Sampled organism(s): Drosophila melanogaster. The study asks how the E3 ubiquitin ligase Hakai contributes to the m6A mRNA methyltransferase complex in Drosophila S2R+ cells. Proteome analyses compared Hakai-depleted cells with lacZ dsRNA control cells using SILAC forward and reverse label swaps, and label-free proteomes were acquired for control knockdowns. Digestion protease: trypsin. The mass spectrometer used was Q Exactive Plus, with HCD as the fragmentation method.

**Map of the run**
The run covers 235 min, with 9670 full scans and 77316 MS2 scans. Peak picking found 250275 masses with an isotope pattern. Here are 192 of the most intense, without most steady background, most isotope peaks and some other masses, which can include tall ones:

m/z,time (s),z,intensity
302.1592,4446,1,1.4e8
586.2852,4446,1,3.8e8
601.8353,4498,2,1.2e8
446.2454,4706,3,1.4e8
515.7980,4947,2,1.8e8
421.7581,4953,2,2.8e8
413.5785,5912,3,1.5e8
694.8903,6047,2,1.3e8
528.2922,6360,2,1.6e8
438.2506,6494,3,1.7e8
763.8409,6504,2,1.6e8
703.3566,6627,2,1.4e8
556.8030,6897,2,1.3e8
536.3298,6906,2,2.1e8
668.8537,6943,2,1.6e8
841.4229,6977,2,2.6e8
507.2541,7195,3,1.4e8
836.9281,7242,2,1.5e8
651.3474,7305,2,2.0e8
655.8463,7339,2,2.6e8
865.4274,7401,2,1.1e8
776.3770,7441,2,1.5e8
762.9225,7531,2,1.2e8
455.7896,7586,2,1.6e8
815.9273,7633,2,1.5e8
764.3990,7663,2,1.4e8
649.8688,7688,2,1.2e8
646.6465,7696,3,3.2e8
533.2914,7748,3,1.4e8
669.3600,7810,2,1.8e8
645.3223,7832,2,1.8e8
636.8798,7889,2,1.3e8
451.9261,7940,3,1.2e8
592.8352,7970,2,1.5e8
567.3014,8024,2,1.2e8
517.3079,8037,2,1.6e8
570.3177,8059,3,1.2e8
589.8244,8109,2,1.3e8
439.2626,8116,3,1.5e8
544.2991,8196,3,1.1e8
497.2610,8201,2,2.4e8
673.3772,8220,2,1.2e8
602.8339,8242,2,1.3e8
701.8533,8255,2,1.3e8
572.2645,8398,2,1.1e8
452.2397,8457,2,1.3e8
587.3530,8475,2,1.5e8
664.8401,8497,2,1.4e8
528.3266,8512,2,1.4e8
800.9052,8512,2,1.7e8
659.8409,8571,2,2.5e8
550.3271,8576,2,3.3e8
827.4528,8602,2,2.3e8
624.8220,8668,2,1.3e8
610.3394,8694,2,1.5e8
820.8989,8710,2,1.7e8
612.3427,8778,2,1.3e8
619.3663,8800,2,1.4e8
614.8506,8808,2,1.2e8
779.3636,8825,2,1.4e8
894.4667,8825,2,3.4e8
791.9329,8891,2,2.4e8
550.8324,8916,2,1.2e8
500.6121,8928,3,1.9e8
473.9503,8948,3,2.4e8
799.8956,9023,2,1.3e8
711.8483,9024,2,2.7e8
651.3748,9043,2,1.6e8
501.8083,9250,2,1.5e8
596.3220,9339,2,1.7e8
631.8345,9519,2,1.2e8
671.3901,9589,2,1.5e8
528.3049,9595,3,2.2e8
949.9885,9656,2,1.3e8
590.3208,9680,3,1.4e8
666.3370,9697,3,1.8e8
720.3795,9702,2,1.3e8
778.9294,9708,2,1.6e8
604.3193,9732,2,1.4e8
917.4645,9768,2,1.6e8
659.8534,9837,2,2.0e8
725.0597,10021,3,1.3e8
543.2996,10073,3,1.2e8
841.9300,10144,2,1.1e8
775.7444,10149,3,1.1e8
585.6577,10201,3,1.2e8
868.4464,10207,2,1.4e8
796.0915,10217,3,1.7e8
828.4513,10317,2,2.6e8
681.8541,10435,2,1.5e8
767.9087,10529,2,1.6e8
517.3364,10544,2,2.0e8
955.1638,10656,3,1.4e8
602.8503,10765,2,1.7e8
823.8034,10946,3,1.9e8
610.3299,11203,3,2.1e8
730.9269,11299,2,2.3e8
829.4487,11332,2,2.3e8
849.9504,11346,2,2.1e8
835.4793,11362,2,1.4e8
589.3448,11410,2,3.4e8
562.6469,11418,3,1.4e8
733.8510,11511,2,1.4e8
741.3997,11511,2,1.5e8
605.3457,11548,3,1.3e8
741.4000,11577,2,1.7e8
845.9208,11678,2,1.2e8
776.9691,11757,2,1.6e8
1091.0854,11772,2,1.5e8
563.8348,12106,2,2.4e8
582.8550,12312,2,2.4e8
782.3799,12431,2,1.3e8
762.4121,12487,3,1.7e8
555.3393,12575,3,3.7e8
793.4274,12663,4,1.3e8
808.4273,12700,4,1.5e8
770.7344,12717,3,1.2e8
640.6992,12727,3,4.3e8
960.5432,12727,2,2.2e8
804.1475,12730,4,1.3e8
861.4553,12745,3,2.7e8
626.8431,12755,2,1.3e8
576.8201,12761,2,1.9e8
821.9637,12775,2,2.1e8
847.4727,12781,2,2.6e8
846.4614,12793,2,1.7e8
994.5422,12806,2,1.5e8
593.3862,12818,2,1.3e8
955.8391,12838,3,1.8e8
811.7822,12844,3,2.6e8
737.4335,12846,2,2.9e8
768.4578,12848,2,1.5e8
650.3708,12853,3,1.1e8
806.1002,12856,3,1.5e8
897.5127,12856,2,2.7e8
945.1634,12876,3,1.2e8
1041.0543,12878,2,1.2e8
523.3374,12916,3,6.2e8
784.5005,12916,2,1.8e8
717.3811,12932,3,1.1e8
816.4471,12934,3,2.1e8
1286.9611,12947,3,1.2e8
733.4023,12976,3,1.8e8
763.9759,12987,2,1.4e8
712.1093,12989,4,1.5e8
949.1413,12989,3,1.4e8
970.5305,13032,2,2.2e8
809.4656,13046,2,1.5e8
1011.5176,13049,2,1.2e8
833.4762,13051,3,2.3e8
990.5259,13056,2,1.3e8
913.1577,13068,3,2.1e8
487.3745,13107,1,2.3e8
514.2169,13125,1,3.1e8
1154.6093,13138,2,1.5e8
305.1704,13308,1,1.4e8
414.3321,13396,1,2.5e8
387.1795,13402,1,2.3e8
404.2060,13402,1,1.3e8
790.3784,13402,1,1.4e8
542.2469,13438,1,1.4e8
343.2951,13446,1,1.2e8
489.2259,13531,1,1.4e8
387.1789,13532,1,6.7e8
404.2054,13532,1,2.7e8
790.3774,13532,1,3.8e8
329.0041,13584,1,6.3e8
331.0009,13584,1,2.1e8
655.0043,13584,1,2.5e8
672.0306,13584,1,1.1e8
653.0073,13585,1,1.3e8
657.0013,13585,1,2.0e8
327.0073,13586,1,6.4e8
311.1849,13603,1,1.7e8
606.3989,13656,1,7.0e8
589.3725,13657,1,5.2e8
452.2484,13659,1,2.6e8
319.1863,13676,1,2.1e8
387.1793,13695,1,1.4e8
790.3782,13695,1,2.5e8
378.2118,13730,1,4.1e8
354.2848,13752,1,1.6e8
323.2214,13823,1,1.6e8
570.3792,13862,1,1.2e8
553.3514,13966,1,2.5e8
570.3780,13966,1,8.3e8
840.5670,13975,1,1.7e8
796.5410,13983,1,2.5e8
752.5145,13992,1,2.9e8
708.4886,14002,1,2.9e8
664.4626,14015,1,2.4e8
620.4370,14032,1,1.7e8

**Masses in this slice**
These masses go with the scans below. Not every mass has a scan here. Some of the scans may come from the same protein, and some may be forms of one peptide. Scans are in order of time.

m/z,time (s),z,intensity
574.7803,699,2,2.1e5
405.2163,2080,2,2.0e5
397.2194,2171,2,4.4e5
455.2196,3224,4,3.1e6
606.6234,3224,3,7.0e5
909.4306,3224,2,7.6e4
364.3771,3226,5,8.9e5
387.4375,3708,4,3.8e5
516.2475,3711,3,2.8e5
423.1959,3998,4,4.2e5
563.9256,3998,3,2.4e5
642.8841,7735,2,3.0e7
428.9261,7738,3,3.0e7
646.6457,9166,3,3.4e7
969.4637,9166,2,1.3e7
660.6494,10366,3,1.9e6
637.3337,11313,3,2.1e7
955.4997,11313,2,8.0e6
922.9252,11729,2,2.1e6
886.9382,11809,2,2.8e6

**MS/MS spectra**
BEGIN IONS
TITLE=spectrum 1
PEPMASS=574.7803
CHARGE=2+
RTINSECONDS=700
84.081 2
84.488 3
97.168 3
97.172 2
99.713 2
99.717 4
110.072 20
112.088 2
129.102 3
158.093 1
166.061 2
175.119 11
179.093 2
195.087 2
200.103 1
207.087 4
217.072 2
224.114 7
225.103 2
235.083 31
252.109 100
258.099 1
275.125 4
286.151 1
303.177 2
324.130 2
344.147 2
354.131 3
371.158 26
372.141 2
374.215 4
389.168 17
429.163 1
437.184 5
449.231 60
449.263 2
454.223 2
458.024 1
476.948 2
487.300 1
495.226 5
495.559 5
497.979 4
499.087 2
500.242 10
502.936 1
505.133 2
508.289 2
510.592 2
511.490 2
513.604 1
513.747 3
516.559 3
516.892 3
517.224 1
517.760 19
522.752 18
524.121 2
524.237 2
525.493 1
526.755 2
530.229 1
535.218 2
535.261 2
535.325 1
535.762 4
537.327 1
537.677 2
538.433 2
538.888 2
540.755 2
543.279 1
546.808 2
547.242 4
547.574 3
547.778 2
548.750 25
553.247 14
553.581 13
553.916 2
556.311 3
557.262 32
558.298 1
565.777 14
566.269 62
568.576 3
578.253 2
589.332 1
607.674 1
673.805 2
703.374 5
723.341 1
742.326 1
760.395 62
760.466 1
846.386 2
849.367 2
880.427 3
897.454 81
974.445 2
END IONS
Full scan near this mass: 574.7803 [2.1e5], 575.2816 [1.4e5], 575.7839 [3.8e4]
Interpreted peaks: 175.119 [y1+ +R] | 303.177 [y2+ +Q] | 374.215 [y3+ +A] | 487.300 [y4+ +I] | 703.374 [y6+ +ES] | 760.395 [y7+ +G] | 897.454 [y8+ +H] | 449.231 [y8++] | 517.760 [y9++ +H] | 252.109 [b2+ +NH] | 389.168 [b3+ +H] | 846.386 [b8+] | 974.445 [b9+ +Q] | 158.093 [y1-NH3+] | 286.151 [y2-NH3+] | 880.427 [y8-NH3+] | 235.083 [b2-NH3+] | 371.158 [b3-H2O+] | 372.141 [b3-NH3+] | 429.163 [b4-NH3+] | 224.114 [a2+] | 565.777 [precursor-H2O++] | 566.269 [precursor-NH3++] | 195.087 [HG internal] | 200.103 [AQ internal] | 275.125 [HH internal] | 324.130 [HGE internal] | 110.072 [H immonium] | 112.088 [R-NH3 immonium]
Proposed peptide: NHHGESIAQR
Probability: 99%
Protein: Spectrin alpha chain (alpha-Spec, P13395)

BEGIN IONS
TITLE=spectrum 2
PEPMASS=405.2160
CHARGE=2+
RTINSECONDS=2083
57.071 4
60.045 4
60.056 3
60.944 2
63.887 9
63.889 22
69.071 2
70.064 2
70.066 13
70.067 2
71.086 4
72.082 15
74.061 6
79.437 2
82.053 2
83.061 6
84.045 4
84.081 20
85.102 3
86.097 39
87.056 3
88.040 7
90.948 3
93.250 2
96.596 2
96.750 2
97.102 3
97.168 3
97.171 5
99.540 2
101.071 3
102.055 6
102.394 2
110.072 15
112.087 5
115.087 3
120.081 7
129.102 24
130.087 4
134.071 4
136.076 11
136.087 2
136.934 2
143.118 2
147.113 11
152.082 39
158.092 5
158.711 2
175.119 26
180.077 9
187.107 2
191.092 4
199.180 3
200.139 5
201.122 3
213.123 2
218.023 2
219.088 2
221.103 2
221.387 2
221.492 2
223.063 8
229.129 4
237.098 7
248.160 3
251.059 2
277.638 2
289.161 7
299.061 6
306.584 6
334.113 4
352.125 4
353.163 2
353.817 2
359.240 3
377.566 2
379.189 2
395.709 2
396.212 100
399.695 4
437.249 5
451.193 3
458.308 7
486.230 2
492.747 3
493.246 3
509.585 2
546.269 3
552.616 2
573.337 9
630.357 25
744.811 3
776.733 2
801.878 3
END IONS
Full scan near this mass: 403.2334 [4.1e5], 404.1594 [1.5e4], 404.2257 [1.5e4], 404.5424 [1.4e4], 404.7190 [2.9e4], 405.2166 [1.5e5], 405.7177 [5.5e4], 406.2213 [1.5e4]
Interpreted peaks: 175.119 [y1+ +R] | 359.240 [y3+ +IA] | 458.308 [y4+ +V] | 573.337 [y5+ +D] | 630.357 [y6+ +G] | 180.077 [b1+ +[Acetyl]-H] | 237.098 [b2+ +G] | 352.125 [b3+ +D] | 451.193 [b4+ +V] | 158.092 [y1-NH3+] | 229.129 [y2-NH3+] | 219.088 [b2-H2O+] | 334.113 [b3-H2O+] | 546.269 [b5-H2O+] | 152.082 [a1+] | 396.212 [precursor-H2O++] | 72.082 [V immonium] | 86.097 [L/I immonium] | 88.040 [D immonium] | 110.072 [H immonium] | 112.087 [R-NH3 immonium]
Proposed peptide: [Acetyl]-HGDVIAR
Probability: 85%
Protein: Spectrin alpha chain (alpha-Spec, P13395)

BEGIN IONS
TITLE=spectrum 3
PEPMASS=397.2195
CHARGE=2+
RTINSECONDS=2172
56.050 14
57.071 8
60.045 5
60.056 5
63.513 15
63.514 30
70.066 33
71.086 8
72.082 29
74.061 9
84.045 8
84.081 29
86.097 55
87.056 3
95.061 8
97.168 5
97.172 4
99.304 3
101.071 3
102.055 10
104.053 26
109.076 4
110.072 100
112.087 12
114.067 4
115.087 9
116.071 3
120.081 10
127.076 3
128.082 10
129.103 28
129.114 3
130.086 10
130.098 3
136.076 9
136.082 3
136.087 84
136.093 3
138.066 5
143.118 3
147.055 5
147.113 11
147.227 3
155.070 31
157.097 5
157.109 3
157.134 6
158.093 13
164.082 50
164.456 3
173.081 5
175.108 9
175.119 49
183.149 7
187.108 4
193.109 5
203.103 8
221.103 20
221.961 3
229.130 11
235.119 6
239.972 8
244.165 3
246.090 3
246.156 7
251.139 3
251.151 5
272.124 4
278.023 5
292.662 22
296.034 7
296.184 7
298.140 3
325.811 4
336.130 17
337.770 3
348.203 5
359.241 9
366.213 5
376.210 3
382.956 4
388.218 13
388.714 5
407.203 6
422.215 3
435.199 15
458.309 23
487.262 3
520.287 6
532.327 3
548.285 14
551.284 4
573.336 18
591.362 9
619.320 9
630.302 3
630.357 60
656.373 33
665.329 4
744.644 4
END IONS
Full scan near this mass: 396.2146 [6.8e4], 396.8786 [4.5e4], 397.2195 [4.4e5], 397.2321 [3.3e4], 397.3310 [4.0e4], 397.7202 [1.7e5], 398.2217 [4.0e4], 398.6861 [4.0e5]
Compared with scan 2, this peptide measures about 15.99 Da lighter. Recurring here: scan 2's y1+, y3+, y4+, y5+ and y6+. Moved by the same mass: scan 2's b1+ to 164.082, b2+ to 221.103, b3+ to 336.130, b4+ to 435.199.
Interpreted peaks: 175.119 [y1+ +R] | 246.156 [y2+ +A] | 359.241 [y3+ +I] | 458.309 [y4+ +V] | 573.336 [y5+ +D] | 630.357 [y6+ +G] | 164.082 [b1+ +[Delta:H(2)C(2)]-H] | 221.103 [b2+ +G] | 336.130 [b3+ +D] | 435.199 [b4+ +V] | 548.285 [b5+ +I] | 619.320 [b6+ +A] | 157.109 [y1-H2O+] | 158.093 [y1-NH3+] | 229.130 [y2-NH3+] | 136.087 [a1+] | 193.109 [a2+] | 407.203 [a4+] | 520.287 [a5+] | 388.218 [precursor-H2O++] | 272.124 [GDV internal] | 72.082 [V immonium] | 86.097 [L/I immonium] | 110.072 [H immonium] | 112.087 [R-NH3 immonium] | 129.114 [R immonium]
Proposed peptide: [Delta:H(2)C(2)]-HGDVIAR
Probability: 80%
Protein: Spectrin alpha chain (alpha-Spec, P13395), if the peptide is right

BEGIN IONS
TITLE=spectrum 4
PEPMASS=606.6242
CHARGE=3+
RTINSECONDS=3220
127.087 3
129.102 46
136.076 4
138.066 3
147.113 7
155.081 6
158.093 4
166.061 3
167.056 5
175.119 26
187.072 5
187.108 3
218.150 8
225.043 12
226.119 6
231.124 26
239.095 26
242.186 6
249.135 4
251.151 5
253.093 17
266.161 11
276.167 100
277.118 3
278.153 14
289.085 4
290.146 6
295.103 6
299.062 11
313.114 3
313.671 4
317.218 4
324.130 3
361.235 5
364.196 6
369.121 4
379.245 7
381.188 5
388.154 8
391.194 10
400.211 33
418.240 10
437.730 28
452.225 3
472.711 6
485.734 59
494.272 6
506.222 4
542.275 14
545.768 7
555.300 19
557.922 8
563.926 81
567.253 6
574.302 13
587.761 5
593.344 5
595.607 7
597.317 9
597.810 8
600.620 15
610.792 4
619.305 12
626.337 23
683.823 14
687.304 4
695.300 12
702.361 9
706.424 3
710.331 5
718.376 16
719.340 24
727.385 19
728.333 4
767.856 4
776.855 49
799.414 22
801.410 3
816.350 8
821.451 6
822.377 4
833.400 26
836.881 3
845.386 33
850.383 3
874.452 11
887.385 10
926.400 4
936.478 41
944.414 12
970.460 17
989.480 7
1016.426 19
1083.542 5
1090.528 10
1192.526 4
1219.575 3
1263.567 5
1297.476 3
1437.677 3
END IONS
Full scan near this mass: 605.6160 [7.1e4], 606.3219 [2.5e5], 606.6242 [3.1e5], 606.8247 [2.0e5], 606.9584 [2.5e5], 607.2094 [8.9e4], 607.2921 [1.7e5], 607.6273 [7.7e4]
Interpreted peaks: 175.119 [y1+ +R] | 290.146 [y2+ +D] | 418.240 [y3+ +K] | 555.300 [y4+ +H] | 278.153 [y4++] | 626.337 [y5+ +A] | 313.671 [y5++] | 727.385 [y6+ +T] | 364.196 [y6++] | 874.452 [y7+ +F] | 437.730 [y7++] | 989.480 [y8+ +D] | 1090.528 [y9+ +T] | 545.768 [y9++] | 1219.575 [y10+ +E] | 683.823 [y11++ +F] | 1437.677 [y12+ +A] | 719.340 [y12++] | 776.855 [y13++ +D] | 845.386 [y14++ +H] | 563.926 [y14+++] | 266.161 [b2+ +KH] | 381.188 [b3+ +D] | 452.225 [b4+ +A] | 728.333 [b6+ +FE] | 944.414 [b8+ +TD] | 472.711 [b8++] | 1192.526 [b10+ +FT] | 1263.567 [b11+ +A] | 822.377 [b14++ +HKD] | 158.093 [y1-NH3+] | 767.856 [y13-H2O++] | 249.135 [b2-NH3+] | 710.331 [b6-H2O+] | 926.400 [b8-H2O+] | 587.761 [b10-H2O++] | 600.620 [precursor-H2O+++] | 324.130 [HDA internal]
Proposed peptide: KHDAFETDFTAHKDR
Probability: 99%
Protein: Spectrin alpha chain (alpha-Spec, P13395)

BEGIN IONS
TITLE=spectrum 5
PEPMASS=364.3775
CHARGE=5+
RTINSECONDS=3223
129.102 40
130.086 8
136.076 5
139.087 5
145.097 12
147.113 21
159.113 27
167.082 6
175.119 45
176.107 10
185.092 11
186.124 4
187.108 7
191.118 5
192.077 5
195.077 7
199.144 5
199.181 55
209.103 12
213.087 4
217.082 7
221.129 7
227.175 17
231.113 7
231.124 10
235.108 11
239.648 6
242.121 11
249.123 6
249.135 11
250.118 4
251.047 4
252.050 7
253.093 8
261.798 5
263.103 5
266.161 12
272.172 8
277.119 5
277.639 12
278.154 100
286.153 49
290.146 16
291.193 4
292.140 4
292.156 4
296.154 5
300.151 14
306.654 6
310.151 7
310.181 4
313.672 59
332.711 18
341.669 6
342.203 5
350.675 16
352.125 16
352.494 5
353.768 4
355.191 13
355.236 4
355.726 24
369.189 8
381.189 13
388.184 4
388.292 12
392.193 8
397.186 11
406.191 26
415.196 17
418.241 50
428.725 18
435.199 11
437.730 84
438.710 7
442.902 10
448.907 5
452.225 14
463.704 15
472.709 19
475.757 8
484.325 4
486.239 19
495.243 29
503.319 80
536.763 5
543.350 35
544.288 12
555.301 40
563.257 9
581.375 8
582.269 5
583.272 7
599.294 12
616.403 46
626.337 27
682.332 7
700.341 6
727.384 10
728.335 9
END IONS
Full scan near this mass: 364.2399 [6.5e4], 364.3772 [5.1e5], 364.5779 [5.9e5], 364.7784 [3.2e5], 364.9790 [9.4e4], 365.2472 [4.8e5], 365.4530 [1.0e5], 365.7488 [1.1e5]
The same neutral mass as scan 4, in a different charge state and at about the same time. The peaks in common include scan 4's y2+, y3+, y4+, y4++, y5+, y5++, y6+ and y7++.
Interpreted peaks: 175.119 [y1+ +R] | 290.146 [y2+ +D] | 418.241 [y3+ +K] | 555.301 [y4+ +H] | 278.154 [y4++] | 626.337 [y5+ +A] | 313.672 [y5++] | 727.384 [y6+ +T] | 437.730 [y7++ +F] | 292.156 [y7+++] | 495.243 [y8++ +D] | 266.161 [b2+ +KH] | 381.189 [b3+ +D] | 452.225 [b4+ +A] | 599.294 [b5+ +F] | 300.151 [b5++] | 728.335 [b6+ +E] | 415.196 [b7++ +T] | 472.709 [b8++ +D] | 355.191 [y6-H2O++] | 428.725 [y7-H2O++] | 486.239 [y8-H2O++] | 536.763 [y9-H2O++] | 249.135 [b2-NH3+] | 435.199 [b4-NH3+] | 582.269 [b5-NH3+] | 406.191 [b7-H2O++] | 463.704 [b8-H2O++] | 700.341 [a6+] | 209.103 [AH internal] | 217.082 [TD internal] | 221.129 [FT-CO internal] | 231.113 [FT-H2O internal] | 235.108 [DF-CO internal] | 249.123 [FT internal] | 253.093 [HD internal] | 263.103 [DF internal] | 277.119 [FE internal] | 292.140 [TAH-H2O internal] | 310.151 [TAH internal]
Proposed peptide: KHDAFETDFTAHKDR
Probability: 99%
Protein: Spectrin alpha chain (alpha-Spec, P13395)

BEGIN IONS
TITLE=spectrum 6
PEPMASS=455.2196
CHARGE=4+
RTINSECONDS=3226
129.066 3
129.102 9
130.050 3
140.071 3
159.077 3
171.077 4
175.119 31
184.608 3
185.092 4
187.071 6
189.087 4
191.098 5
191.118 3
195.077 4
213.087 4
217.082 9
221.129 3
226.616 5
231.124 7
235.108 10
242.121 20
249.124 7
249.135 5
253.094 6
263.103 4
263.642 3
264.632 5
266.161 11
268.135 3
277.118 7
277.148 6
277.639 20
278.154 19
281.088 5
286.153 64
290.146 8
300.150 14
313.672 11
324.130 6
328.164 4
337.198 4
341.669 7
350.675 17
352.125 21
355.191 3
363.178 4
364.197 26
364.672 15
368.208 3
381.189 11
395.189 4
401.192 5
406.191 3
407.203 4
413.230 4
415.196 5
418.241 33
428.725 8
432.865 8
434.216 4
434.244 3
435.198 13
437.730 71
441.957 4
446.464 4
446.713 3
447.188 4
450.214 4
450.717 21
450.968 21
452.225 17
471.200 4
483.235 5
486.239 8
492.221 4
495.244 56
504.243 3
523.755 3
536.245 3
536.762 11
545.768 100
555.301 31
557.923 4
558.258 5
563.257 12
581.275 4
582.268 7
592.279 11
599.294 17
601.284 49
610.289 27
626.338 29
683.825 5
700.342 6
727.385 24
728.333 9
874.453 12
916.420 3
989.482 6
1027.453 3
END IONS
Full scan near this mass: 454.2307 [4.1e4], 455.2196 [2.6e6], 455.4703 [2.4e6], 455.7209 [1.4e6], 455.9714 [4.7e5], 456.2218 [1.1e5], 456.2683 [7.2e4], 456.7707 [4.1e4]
Same neutral mass as scan 4, in a different charge state and at about the same time. The peaks in common include that scan's y5++, y6+, y6++, y7+, y7++, y8+, y9++ and y11++.
Interpreted peaks: 175.119 [y1+ +R] | 290.146 [y2+ +D] | 418.241 [y3+ +K] | 555.301 [y4+ +H] | 278.154 [y4++] | 626.338 [y5+ +A] | 313.672 [y5++] | 727.385 [y6+ +T] | 364.197 [y6++] | 874.453 [y7+ +F] | 437.730 [y7++] | 989.482 [y8+ +D] | 495.244 [y8++] | 545.768 [y9++ +T] | 610.289 [y10++ +E] | 683.825 [y11++ +F] | 266.161 [b2+ +KH] | 381.189 [b3+ +D] | 191.098 [b3++] | 452.225 [b4+ +A] | 226.616 [b4++] | 599.294 [b5+ +F] | 300.150 [b5++] | 728.333 [b6+ +E] | 364.672 [b6++] | 415.196 [b7++ +T] | 355.191 [y6-H2O++] | 428.725 [y7-H2O++] | 486.239 [y8-H2O++] | 536.762 [y9-H2O++] | 601.284 [y10-H2O++] | 249.135 [b2-NH3+] | 363.178 [b3-H2O+] | 434.216 [b4-H2O+] | 435.198 [b4-NH3+] | 582.268 [b5-NH3+] | 406.191 [b7-H2O++] | 700.342 [a6+] | 450.717 [precursor-H2O++++] | 450.968 [precursor-NH3++++] | 159.077 [DA-CO internal] | 187.071 [DA internal] | 189.087 [TD-CO internal] | 217.082 [TD internal] | 221.129 [FT-CO internal] | 235.108 [DF-CO internal] | 249.124 [FT internal] | 253.094 [HD internal] | 263.103 [DF internal] | 277.118 [FE internal] | 324.130 [HDA internal] | 337.198 [AHK internal] | 471.200 [HDAF internal]
Proposed peptide: KHDAFETDFTAHKDR
Probability: 99%
Protein: Spectrin alpha chain (alpha-Spec, P13395)

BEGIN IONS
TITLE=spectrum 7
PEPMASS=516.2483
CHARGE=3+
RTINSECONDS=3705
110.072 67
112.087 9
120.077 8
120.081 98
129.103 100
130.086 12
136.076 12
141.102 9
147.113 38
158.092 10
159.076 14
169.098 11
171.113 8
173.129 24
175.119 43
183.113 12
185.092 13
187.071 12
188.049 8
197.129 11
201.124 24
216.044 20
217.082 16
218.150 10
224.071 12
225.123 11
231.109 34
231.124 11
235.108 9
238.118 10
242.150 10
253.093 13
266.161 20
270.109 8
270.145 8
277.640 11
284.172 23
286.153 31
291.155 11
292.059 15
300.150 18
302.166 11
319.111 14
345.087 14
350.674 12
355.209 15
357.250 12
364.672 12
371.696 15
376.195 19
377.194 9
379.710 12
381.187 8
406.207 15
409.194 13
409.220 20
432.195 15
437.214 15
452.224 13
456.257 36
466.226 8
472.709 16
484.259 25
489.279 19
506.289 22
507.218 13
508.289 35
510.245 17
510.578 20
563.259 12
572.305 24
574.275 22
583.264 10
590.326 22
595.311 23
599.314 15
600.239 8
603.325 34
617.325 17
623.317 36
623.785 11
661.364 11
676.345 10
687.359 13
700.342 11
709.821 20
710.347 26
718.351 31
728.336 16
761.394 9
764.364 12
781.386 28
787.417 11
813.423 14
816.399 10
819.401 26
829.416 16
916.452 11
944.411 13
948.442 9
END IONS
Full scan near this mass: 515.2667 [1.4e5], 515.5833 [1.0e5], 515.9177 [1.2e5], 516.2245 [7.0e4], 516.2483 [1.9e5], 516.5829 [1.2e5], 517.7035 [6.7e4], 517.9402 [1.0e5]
Compared with scan 6, this peptide measures about 271.13 Da lighter. Shared peaks include scan 6's b2+, b3+, b4+, b5++, b6+ and b6++. Moved by the same mass: scan 6's y3+ to 147.113 (y1+ here), y4+ to 284.172 (y2+ here), y5+ to 355.209 (y3+ here), y6+ to 456.257 (y4+ here), y7+ to 603.325 (y5+ here).
Interpreted peaks: 147.113 [y1+ +K] | 284.172 [y2+ +H] | 355.209 [y3+ +A] | 456.257 [y4+ +T] | 603.325 [y5+ +F] | 302.166 [y5++] | 718.351 [y6+ +D] | 819.401 [y7+ +T] | 948.442 [y8+ +E] | 709.821 [y12++] | 266.161 [b2+ +KH] | 381.187 [b3+ +D] | 452.224 [b4+ +A] | 300.150 [b5++ +F] | 728.336 [b6+ +E] | 364.672 [b6++] | 944.411 [b8+ +TD] | 472.709 [b8++] | 129.103 [y1-H2O+] | 130.086 [y1-NH3+] | 700.342 [y6-H2O+] | 350.674 [y6-H2O++] | 510.245 [precursor-H2O+++] | 110.072 [H immonium] | 120.081 [F immonium] | 510.578 [precursor-H2O+++ M+1]
Proposed peptide: KHDAFETDFTAHK
Probability: 99%
Protein: Spectrin alpha chain (alpha-Spec, P13395)

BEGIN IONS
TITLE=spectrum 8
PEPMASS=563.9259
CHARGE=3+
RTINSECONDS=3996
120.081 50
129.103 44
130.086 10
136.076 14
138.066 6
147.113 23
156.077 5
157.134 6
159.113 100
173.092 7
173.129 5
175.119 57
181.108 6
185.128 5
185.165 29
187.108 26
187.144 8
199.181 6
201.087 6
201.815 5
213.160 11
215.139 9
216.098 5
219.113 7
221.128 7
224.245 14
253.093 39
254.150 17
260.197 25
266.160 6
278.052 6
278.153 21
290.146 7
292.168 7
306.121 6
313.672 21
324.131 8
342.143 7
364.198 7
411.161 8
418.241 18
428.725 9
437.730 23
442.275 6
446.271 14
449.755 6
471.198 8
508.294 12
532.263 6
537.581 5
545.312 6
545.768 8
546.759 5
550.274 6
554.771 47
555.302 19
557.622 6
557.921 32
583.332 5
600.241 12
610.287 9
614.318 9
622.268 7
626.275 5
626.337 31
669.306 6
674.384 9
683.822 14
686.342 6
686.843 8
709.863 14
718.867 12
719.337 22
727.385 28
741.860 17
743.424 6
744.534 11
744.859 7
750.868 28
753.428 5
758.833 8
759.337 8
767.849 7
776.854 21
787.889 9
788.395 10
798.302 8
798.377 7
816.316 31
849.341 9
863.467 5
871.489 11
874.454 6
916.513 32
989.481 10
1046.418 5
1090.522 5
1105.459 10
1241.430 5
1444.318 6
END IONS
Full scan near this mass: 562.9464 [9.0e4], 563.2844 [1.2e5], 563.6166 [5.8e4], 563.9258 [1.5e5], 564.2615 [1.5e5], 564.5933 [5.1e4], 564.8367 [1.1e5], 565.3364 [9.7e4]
Against scan 6, the neutral mass is about 128.09 Da lighter. Shared peaks include scan 6's y6+, y6++, y7+, y7++, y8+, y9++, y10++ and y11++. Moved by the same mass: that scan's b3+ to 253.093 (b2+ here), b4+ to 324.131 (b3+ here), b5+ to 471.198 (b4+ here), b6+ to 600.241 (b5+ here).
Interpreted peaks: 175.119 [y1+ +R] | 290.146 [y2+ +D] | 418.241 [y3+ +K] | 555.302 [y4+ +H] | 278.153 [y4++] | 626.337 [y5+ +A] | 313.672 [y5++] | 727.385 [y6+ +T] | 364.198 [y6++] | 874.454 [y7+ +F] | 437.730 [y7++] | 989.481 [y8+ +D] | 1090.522 [y9+ +T] | 545.768 [y9++] | 610.287 [y10++ +E] | 683.822 [y11++ +F] | 719.337 [y12++ +A] | 776.854 [y13++ +D] | 253.093 [b2+ +HD] | 324.131 [b3+ +A] | 471.198 [b4+ +F] | 600.241 [b5+ +E] | 816.316 [b7+ +TD] | 428.725 [y7-H2O++] | 767.849 [y13-H2O++] | 306.121 [b3-H2O+] | 342.143 [b6-H2O++] | 798.302 [b7-H2O+] | 1046.418 [b9-H2O+] | 557.921 [precursor-H2O+++] | 120.081 [F immonium]
Proposed peptide: HDAFETDFTAHKDR
Probability: 99%
Protein: Spectrin alpha chain (alpha-Spec, P13395)

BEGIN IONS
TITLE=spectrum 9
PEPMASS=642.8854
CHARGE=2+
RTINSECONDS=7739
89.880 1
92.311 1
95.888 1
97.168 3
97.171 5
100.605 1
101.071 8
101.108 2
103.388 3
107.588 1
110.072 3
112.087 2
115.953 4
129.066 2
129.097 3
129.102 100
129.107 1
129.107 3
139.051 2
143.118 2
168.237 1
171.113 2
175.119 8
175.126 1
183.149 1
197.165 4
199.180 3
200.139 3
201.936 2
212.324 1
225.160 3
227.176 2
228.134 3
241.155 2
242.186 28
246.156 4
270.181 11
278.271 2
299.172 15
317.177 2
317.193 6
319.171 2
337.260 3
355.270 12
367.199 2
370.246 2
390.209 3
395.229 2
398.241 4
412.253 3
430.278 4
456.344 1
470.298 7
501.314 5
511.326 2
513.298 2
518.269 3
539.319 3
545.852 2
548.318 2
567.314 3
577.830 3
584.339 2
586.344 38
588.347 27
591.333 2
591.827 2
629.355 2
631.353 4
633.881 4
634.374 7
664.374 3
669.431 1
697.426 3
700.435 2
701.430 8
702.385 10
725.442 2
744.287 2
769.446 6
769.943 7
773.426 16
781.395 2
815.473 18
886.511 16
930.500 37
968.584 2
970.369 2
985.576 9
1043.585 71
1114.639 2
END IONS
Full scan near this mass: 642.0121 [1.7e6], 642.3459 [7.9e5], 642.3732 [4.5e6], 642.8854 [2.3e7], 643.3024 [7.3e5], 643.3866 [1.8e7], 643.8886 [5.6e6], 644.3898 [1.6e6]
Interpreted peaks: 175.119 [y1+ +R] | 246.156 [y2+ +A] | 317.193 [y3+ +A] | 430.278 [y4+ +L] | 501.314 [y5+ +A] | 588.347 [y6+ +S] | 701.430 [y7+ +L] | 815.473 [y8+ +N] | 930.500 [y9+ +D] | 1043.585 [y10+ +L] | 586.344 [y11++ +K] | 242.186 [b2+ +LK] | 355.270 [b3+ +L] | 470.298 [b4+ +D] | 584.339 [b5+ +N] | 697.426 [b6+ +L] | 968.584 [b9+ +SAL] | 577.830 [y11-NH3++] | 225.160 [b2-NH3+] | 337.260 [b3-H2O+] | 567.314 [b5-NH3+] | 669.431 [a6+] | 633.881 [precursor-H2O++] | 634.374 [precursor-NH3++] | 200.139 [NL-CO internal] | 228.134 [NL internal] | 101.108 [K immonium] | 112.087 [R-NH3 immonium]
Proposed peptide: LKLDNLSALAAR
Probability: 99%
Protein: Spectrin alpha chain (alpha-Spec, P13395)
Likely interfering peptide: VAQVLAALQAGSR (2+), giving 171.113 [b2+] | 299.172 [b3+] | 319.171 [y3+] | 390.209 [y4+] | 398.241 [b4+] | 511.326 [b5+] | 518.269 [y5+] | 631.353 [y6+] | 702.385 [y7+] | 773.426 [y8+] | 886.511 [y9+] | 985.576 [y10+]

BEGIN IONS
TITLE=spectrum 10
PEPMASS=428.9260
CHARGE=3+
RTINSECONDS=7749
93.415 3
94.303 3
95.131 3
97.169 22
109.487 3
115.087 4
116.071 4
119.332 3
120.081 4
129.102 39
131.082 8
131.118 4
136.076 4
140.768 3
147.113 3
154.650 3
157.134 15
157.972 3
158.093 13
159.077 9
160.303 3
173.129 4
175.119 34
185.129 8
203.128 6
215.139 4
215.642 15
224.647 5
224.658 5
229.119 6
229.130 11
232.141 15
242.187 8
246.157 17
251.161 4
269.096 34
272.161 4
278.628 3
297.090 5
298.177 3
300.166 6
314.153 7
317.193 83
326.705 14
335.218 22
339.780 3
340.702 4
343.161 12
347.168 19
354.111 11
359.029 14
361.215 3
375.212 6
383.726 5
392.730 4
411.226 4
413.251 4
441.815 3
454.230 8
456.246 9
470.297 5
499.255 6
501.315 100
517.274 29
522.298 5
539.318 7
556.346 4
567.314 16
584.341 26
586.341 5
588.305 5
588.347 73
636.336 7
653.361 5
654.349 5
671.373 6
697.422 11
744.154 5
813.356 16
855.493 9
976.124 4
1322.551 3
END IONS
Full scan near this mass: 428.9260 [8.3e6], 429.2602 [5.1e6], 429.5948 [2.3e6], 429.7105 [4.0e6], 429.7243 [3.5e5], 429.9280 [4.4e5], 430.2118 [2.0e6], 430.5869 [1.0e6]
Same neutral mass as scan 9, at another charge and at about the same time. The peaks in common include scan 9's b5+, b6+, y1+, y2+, y3+, y5+, y6+ and y11++.
Interpreted peaks: 175.119 [y1+ +R] | 246.157 [y2+ +A] | 317.193 [y3+ +A] | 215.642 [y4++ +L] | 501.315 [y5+ +A] | 251.161 [y5++] | 588.347 [y6+ +S] | 522.298 [y10++] | 586.341 [y11++ +K] | 242.187 [b2+ +LK] | 470.297 [b4+ +LD] | 584.341 [b5+ +N] | 697.422 [b6+ +L] | 392.730 [b7++ +S] | 855.493 [b8+ +A] | 158.093 [y1-NH3+] | 229.130 [y2-NH3+] | 300.166 [y3-NH3+] | 413.251 [y4-NH3+] | 567.314 [b5-NH3+] | 340.702 [b6-NH3++] | 383.726 [b7-H2O++] | 556.346 [a5+] | 131.082 [SA-CO internal] | 157.134 [AL-CO internal] | 159.077 [SA internal] | 185.129 [AL internal] | 229.119 [LD internal] | 272.161 [LSA internal] | 343.161 [LDN internal] | 456.246 [LDNL internal]
Proposed peptide: LKLDNLSALAAR
Probability: 99%
Protein: Spectrin alpha chain (alpha-Spec, P13395)

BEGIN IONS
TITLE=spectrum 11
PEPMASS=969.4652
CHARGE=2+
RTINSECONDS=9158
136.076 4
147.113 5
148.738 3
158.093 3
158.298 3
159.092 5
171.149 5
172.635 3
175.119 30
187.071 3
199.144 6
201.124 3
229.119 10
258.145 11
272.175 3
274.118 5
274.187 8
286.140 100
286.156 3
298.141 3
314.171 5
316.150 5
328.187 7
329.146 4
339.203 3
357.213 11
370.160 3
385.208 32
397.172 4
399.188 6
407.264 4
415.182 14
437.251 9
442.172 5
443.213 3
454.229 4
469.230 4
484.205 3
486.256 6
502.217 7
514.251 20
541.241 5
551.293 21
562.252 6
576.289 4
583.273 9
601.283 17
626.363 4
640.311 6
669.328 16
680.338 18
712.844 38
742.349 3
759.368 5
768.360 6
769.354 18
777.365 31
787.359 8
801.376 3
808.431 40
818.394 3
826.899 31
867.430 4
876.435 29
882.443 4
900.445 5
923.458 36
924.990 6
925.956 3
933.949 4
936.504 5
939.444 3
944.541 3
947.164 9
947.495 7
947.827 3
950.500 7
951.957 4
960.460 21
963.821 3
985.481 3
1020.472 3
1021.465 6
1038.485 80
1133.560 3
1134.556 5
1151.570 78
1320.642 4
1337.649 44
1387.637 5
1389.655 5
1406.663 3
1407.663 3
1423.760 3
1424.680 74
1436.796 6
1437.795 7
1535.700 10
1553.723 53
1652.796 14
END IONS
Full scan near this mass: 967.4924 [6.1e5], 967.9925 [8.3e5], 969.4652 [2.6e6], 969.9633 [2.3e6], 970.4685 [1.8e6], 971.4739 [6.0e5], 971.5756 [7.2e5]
Interpreted peaks: 175.119 [y1+ +R] | 274.187 [y2+ +V] | 437.251 [y3+ +Y] | 551.293 [y4+ +N] | 680.338 [y5+ +E] | 808.431 [y6+ +K] | 923.458 [y7+ +D] | 1038.485 [y8+ +D] | 1151.570 [y9+ +I] | 576.289 [y9++] | 1337.649 [y10+ +W] | 669.328 [y10++] | 1424.680 [y11+ +S] | 712.844 [y11++] | 1553.723 [y12+ +E] | 777.365 [y12++] | 1652.796 [y13+ +V] | 826.899 [y13++] | 876.435 [y14++ +V] | 933.949 [y15++ +D] | 187.071 [b2+ +AD] | 286.140 [b3+ +V] | 385.208 [b4+ +V] | 514.251 [b5+ +E] | 601.283 [b6+ +S] | 787.359 [b7+ +W] | 900.445 [b8+ +I] | 1387.637 [b12+] | 158.093 [y1-NH3+] | 1020.472 [y8-H2O+] | 1021.465 [y8-NH3+] | 1133.560 [y9-H2O+] | 1406.663 [y11-H2O+] | 1407.663 [y11-NH3+] | 1535.700 [y12-H2O+] | 768.360 [y12-H2O++] | 818.394 [y13-NH3++] | 867.430 [y14-H2O++] | 583.273 [b6-H2O+] | 769.354 [b7-H2O+] | 882.443 [b8-H2O+] | 258.145 [a3+] | 357.213 [a4+] | 486.256 [a5+] | 759.368 [a7+] | 960.460 [precursor-H2O++] | 171.149 [VV-CO internal] | 199.144 [VV internal] | 201.124 [VE-CO internal] | 229.119 [VE internal] | 274.118 [SW internal] | 298.141 [VES-H2O internal] | 314.171 [DVV internal] | 316.150 [VES internal] | 328.187 [VVE internal] | 443.213 [DVVE internal] | 136.076 [Y immonium] | 159.092 [W immonium]
Proposed peptide: ADVVESWIDDKENYVR
Probability: 99%
Protein: Spectrin alpha chain (alpha-Spec, P13395)

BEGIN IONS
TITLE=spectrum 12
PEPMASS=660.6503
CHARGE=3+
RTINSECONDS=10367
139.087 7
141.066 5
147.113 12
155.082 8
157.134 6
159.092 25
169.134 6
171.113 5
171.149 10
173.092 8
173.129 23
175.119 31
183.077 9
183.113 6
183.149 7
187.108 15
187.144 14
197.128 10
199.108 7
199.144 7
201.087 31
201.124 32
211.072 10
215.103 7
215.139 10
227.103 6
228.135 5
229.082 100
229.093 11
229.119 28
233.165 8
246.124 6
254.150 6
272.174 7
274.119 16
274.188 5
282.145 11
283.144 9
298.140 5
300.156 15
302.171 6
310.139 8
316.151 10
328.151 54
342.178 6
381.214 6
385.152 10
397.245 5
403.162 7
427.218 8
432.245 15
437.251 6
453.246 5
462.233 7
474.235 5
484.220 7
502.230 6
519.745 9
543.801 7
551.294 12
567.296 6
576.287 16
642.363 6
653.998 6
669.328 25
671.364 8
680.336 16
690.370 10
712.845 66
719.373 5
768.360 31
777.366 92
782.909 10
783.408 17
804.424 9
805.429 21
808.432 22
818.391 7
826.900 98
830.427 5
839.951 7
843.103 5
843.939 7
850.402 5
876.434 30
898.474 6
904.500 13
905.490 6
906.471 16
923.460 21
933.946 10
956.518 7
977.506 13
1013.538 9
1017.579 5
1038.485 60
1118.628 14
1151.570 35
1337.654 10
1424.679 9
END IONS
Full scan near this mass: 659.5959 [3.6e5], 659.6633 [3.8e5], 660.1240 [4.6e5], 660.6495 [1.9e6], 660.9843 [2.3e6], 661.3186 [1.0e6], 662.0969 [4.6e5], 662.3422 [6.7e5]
Against scan 11, this peptide measures about 42.01 Da heavier. Shared peaks include that scan's y10+, y10++, y11+, y11++, y12++, y13++, y14++ and y15++. Shifted by that mass: scan 11's b2+ to 229.082, b3+ to 328.151, b4+ to 427.218.
Interpreted peaks: 175.119 [y1+ +R] | 274.188 [y2+ +V] | 437.251 [y3+ +Y] | 551.294 [y4+ +N] | 680.336 [y5+ +E] | 808.432 [y6+ +K] | 923.460 [y7+ +D] | 462.233 [y7++] | 1038.485 [y8+ +D] | 519.745 [y8++] | 1151.570 [y9+ +I] | 576.287 [y9++] | 1337.654 [y10+ +W] | 669.328 [y10++] | 1424.679 [y11+ +S] | 712.845 [y11++] | 777.366 [y12++ +E] | 826.900 [y13++ +V] | 876.434 [y14++ +V] | 933.946 [y15++ +D] | 229.082 [b2+ +[Acetyl]-AD] | 328.151 [b3+ +V] | 427.218 [b4+ +V] | 768.360 [y12-H2O++] | 818.391 [y13-NH3++] | 211.072 [b2-H2O+] | 310.139 [b3-H2O+] | 201.087 [a2+] | 300.156 [a3+] | 171.149 [VV-CO internal] | 187.108 [DV-CO internal] | 199.144 [VV internal] | 201.124 [VE-CO internal] | 215.103 [DV internal] | 229.119 [VE internal] | 246.124 [SW-CO internal] | 274.119 [SW internal] | 298.140 [VES-H2O internal] | 316.151 [VES internal] | 385.152 [ESW-H2O internal] | 403.162 [ESW internal] | 502.230 [VESW internal] | 159.092 [W immonium]
Proposed peptide: [Acetyl]-ADVVESWIDDKENYVR
Probability: 80%
Protein: Spectrin alpha chain (alpha-Spec, P13395), if the peptide is right

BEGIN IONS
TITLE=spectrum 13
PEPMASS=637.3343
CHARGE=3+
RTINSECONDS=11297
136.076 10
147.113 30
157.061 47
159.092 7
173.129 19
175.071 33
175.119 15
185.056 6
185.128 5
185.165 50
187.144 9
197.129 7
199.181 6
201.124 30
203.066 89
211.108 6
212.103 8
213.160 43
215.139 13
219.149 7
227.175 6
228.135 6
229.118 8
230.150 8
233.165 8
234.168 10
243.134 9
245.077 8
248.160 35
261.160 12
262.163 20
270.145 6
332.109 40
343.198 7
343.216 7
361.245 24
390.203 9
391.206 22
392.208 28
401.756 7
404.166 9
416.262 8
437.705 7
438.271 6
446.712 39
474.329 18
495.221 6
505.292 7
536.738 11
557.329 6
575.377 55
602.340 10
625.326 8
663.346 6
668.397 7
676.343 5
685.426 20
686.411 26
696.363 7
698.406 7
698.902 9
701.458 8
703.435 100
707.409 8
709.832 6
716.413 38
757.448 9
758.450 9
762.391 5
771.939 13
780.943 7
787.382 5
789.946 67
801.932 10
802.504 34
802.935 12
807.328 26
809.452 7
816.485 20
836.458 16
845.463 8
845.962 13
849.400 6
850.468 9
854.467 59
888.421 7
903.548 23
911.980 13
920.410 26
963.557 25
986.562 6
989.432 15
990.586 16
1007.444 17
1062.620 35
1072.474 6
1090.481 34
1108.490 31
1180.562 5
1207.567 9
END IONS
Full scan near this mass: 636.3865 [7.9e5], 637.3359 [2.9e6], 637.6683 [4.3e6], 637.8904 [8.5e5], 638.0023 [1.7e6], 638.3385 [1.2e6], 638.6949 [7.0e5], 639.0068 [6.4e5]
Interpreted peaks: 147.113 [y1+ +K] | 248.160 [y2+ +T] | 361.245 [y3+ +L] | 474.329 [y4+ +L] | 575.377 [y5+ +T] | 703.435 [y6+ +Q] | 802.504 [y7+ +V] | 401.756 [y7++] | 903.548 [y8+ +T] | 990.586 [y9+ +S] | 716.413 [y13++] | 789.946 [y14++ +F] | 854.467 [y15++ +E] | 911.980 [y16++ +D] | 203.066 [b2+ +SD] | 332.109 [b3+ +E] | 807.328 [b7+] | 404.166 [b7++] | 920.410 [b8+ +L] | 1007.444 [b9+ +S] | 1108.490 [b10+ +T] | 1207.567 [b11+ +V] | 230.150 [y2-H2O+] | 685.426 [y6-H2O+] | 686.411 [y6-NH3+] | 343.216 [y6-H2O++] | 707.409 [y13-H2O++] | 780.943 [y14-H2O++] | 845.463 [y15-H2O++] | 845.962 [y15-NH3++] | 185.056 [b2-H2O+] | 989.432 [b9-H2O+] | 495.221 [b9-H2O++] | 1090.481 [b10-H2O+] | 709.832 [b13-H2O++] | 175.071 [a2+] | 173.129 [LS-CO internal] | 187.144 [TL-CO internal] | 197.129 [TL-H2O internal] | 199.181 [LL-CO internal] | 201.124 [LS internal] | 215.139 [TL internal] | 227.175 [LL internal] | 228.135 [VQ internal] | 229.118 [DL internal] | 245.077 [DE internal] | 343.198 [QTL internal]
Proposed peptide: SDEFGRDLSTVQTLLTK
Probability: 99%
Protein: Spectrin alpha chain (alpha-Spec, P13395)
Likely interfering peptide: LVVFDTQLLVK (2+), giving 213.160 [b2+] | 701.458 [y6+] | 816.485 [y7+] | 963.557 [y8+] | 1062.620 [y9+]

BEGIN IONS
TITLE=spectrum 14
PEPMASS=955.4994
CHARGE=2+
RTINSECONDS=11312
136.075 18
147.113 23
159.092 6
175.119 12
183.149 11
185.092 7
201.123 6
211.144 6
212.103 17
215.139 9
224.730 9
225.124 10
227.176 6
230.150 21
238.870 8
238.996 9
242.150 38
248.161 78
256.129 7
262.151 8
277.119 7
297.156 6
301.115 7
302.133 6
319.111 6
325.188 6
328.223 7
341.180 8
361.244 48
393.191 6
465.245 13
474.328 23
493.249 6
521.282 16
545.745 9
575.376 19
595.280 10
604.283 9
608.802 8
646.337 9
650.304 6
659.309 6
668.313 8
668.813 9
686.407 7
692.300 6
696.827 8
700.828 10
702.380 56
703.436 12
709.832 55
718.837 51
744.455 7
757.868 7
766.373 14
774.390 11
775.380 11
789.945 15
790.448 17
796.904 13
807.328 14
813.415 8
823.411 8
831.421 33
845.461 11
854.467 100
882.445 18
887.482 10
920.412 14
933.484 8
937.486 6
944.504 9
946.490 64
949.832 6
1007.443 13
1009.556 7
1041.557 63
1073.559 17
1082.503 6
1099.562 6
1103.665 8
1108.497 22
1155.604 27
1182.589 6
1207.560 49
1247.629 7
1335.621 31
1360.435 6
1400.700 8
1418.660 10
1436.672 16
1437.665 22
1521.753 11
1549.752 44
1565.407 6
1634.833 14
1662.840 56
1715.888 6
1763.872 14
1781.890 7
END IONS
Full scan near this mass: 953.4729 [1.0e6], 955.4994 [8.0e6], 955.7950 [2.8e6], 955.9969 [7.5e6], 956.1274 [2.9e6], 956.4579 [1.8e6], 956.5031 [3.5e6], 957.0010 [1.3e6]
The same neutral mass as scan 13, at another charge and at about the same time. Shared peaks include that scan's y1+, y2+, y3+, y4+, y5+, y6+, y14++ and y15++.
Interpreted peaks: 147.113 [y1+ +K] | 248.161 [y2+ +T] | 361.244 [y3+ +L] | 474.328 [y4+ +L] | 575.376 [y5+ +T] | 703.436 [y6+ +Q] | 1103.665 [y10+] | 789.945 [y14++] | 854.467 [y15++ +E] | 692.300 [b6+] | 807.328 [b7+ +D] | 920.412 [b8+ +L] | 1007.443 [b9+ +S] | 1108.497 [b10+ +T] | 1207.560 [b11+ +V] | 604.283 [b11++] | 1335.621 [b12+ +Q] | 668.313 [b12++] | 1436.672 [b13+ +T] | 718.837 [b13++] | 1549.752 [b14+ +L] | 775.380 [b14++] | 1662.840 [b15+ +L] | 1763.872 [b16+ +T] | 882.445 [b16++] | 230.150 [y2-H2O+] | 686.407 [y6-NH3+] | 845.461 [y15-H2O++] | 545.745 [b10-H2O++] | 595.280 [b11-H2O++] | 659.309 [b12-H2O++] | 1418.660 [b13-H2O+] | 709.832 [b13-H2O++] | 766.373 [b14-H2O++] | 823.411 [b15-NH3++] | 1521.753 [a14+] | 1634.833 [a15+] | 946.490 [precursor-H2O++] | 201.123 [LS internal] | 215.139 [TL internal] | 227.176 [LL internal] | 277.119 [EF internal] | 328.223 [TLL internal] | 668.813 [b12++ M+1] | 790.448 [y14++ M+1] | 1437.665 [b13+ M+1]
Proposed peptide: SDEFGRDLSTVQTLLTK
Probability: 99%
Protein: Spectrin alpha chain (alpha-Spec, P13395)

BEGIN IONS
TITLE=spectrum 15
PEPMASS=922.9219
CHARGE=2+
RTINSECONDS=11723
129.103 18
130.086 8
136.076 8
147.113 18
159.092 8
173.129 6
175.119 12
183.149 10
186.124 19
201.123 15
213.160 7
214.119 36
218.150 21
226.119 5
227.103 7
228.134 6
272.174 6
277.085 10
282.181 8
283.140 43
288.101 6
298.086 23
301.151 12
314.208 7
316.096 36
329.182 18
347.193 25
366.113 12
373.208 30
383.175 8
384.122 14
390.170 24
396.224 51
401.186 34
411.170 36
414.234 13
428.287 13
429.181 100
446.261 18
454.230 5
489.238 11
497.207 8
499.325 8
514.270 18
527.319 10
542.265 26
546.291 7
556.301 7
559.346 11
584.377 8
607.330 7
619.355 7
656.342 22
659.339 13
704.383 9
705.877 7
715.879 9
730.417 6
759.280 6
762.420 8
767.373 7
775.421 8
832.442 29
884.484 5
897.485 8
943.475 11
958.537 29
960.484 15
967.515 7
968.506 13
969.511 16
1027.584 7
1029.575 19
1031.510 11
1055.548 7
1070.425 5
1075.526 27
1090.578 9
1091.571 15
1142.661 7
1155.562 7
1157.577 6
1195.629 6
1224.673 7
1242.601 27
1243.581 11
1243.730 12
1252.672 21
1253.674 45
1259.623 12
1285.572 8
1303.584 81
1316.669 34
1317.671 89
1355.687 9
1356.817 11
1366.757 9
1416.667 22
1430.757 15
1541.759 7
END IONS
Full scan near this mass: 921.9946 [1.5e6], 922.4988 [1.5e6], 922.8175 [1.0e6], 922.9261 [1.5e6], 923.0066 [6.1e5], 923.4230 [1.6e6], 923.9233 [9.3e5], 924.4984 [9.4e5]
Interpreted peaks: 147.113 [y1+ +K] | 218.150 [y2+ +A] | 347.193 [y3+ +E] | 446.261 [y4+ +V] | 559.346 [y5+ +L] | 775.421 [y7+ +SE] | 832.442 [y8+ +G] | 1075.526 [y10+ +DQ] | 1303.584 [y11+ +C[Nethylmaleimide]] | 1416.667 [y12+ +I] | 316.096 [b2+ +C[Nethylmaleimide]S] | 429.181 [b3+ +L] | 542.265 [b4+ +I] | 1070.425 [b8+] | 129.103 [y1-H2O+] | 130.086 [y1-NH3+] | 201.123 [y2-NH3+] | 329.182 [y3-H2O+] | 943.475 [y9-NH3+] | 1285.572 [y11-H2O+] | 298.086 [b2-H2O+] | 411.170 [b3-H2O+] | 288.101 [a2+] | 401.186 [a3+] | 514.270 [a4+] | 314.208 [SLI internal]
Proposed peptide: C[Nethylmaleimide]SLIC[Nethylmaleimide]DQGSELVEAK
Probability: 99%
Protein: Spectrin alpha chain (alpha-Spec, P13395)

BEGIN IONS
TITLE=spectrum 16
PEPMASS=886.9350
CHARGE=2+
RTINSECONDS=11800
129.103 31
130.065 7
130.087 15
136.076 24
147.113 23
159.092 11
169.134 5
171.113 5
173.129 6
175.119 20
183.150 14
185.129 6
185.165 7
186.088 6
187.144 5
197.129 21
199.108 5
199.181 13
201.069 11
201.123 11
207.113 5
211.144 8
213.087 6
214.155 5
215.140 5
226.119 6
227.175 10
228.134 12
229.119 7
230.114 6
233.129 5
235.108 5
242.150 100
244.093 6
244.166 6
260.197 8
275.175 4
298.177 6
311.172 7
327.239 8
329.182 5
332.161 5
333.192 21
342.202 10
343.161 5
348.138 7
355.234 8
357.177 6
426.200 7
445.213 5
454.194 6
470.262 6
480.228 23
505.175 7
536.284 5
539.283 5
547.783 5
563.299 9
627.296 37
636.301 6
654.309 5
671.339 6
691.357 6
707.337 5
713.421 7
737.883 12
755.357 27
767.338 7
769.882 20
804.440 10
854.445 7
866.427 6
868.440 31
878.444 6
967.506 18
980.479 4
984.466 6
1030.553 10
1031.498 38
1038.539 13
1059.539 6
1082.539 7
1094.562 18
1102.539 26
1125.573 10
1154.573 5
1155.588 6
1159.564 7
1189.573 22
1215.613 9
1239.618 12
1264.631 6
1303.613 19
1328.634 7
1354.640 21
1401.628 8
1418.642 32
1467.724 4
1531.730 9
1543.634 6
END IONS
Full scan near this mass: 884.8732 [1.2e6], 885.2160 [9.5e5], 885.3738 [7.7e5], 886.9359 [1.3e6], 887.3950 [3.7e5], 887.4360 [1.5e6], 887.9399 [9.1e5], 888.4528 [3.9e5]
Interpreted peaks: 147.113 [y1+ +K] | 333.192 [y2+ +W] | 480.228 [y3+ +M[Oxidation]] | 627.296 [y4+ +F] | 755.357 [y5+ +Q] | 868.440 [y6+ +L] | 1031.498 [y7+ +Y] | 1102.539 [y8+ +A] | 1189.573 [y9+ +S] | 1303.613 [y10+ +N] | 1418.642 [y11+ +D] | 1531.730 [y12+ +L] | 242.150 [b3+ +GAL] | 355.234 [b4+ +L] | 470.262 [b5+ +D] | 671.339 [b7+ +NS] | 129.103 [y1-H2O+] | 130.087 [y1-NH3+] | 563.299 [y4-CH4SO+] | 691.357 [y5-CH4SO+] | 804.440 [y6-CH4SO+] | 967.506 [y7-CH4SO+] | 1038.539 [y8-CH4SO+] | 1125.573 [y9-CH4SO+] | 1239.618 [y10-CH4SO+] | 1354.640 [y11-CH4SO+] | 1401.628 [y11-NH3+] | 1467.724 [y12-CH4SO+] | 654.309 [b7-NH3+] | 214.155 [a3+] | 327.239 [a4+] | 185.129 [AL internal] | 199.181 [LL-CO internal] | 201.123 [LD-CO internal] | 207.113 [AY-CO internal] | 227.175 [LL internal] | 229.119 [LD internal] | 235.108 [AY internal] | 342.202 [LLD internal] | 343.161 [LDN internal] | 136.076 [Y immonium] | 159.092 [W immonium]
Proposed peptide: GALLDNSAYLQFM[Oxidation]WK
Probability: 99%
Protein: Spectrin alpha chain (alpha-Spec, P13395)

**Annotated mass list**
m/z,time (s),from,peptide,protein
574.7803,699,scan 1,NHHGESIAQR,alpha-Spec
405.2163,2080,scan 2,[Acetyl]-HGDVIAR,alpha-Spec
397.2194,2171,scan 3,[Delta:H(2)C(2)]-HGDVIAR (uncertain),"alpha-Spec, if the peptide is right"
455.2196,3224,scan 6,KHDAFETDFTAHKDR,alpha-Spec
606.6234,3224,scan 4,KHDAFETDFTAHKDR,alpha-Spec
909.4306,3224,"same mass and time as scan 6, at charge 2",KHDAFETDFTAHKDR,alpha-Spec
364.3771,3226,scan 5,KHDAFETDFTAHKDR,alpha-Spec
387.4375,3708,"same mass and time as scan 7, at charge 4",KHDAFETDFTAHK,alpha-Spec
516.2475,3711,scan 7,KHDAFETDFTAHK,alpha-Spec
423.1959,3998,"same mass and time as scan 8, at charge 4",HDAFETDFTAHKDR,alpha-Spec
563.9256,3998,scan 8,HDAFETDFTAHKDR,alpha-Spec
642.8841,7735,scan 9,LKLDNLSALAAR,alpha-Spec
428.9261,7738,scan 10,LKLDNLSALAAR,alpha-Spec
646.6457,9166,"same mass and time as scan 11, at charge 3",ADVVESWIDDKENYVR,alpha-Spec
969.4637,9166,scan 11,ADVVESWIDDKENYVR,alpha-Spec
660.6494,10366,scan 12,[Acetyl]-ADVVESWIDDKENYVR (uncertain),"alpha-Spec, if the peptide is right"
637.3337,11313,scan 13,SDEFGRDLSTVQTLLTK,alpha-Spec
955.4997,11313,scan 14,SDEFGRDLSTVQTLLTK,alpha-Spec
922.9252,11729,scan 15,C[Nethylmaleimide]SLIC[Nethylmaleimide]DQGSELVEAK,alpha-Spec
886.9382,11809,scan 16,GALLDNSAYLQFM[Oxidation]WK,alpha-Spec

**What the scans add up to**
- Scans 1, 2, 4, 5, 6, 7, 8, 9, 10, 11, 13, 14, 15 and 16: 10 peptides of Spectrin alpha chain (alpha-Spec, P13395). These scans cover residues 1859-1898, 1904-1915, 1918-1965 and 2006-2012 of its 2415 residues. Scans 3 and 12 may belong here too.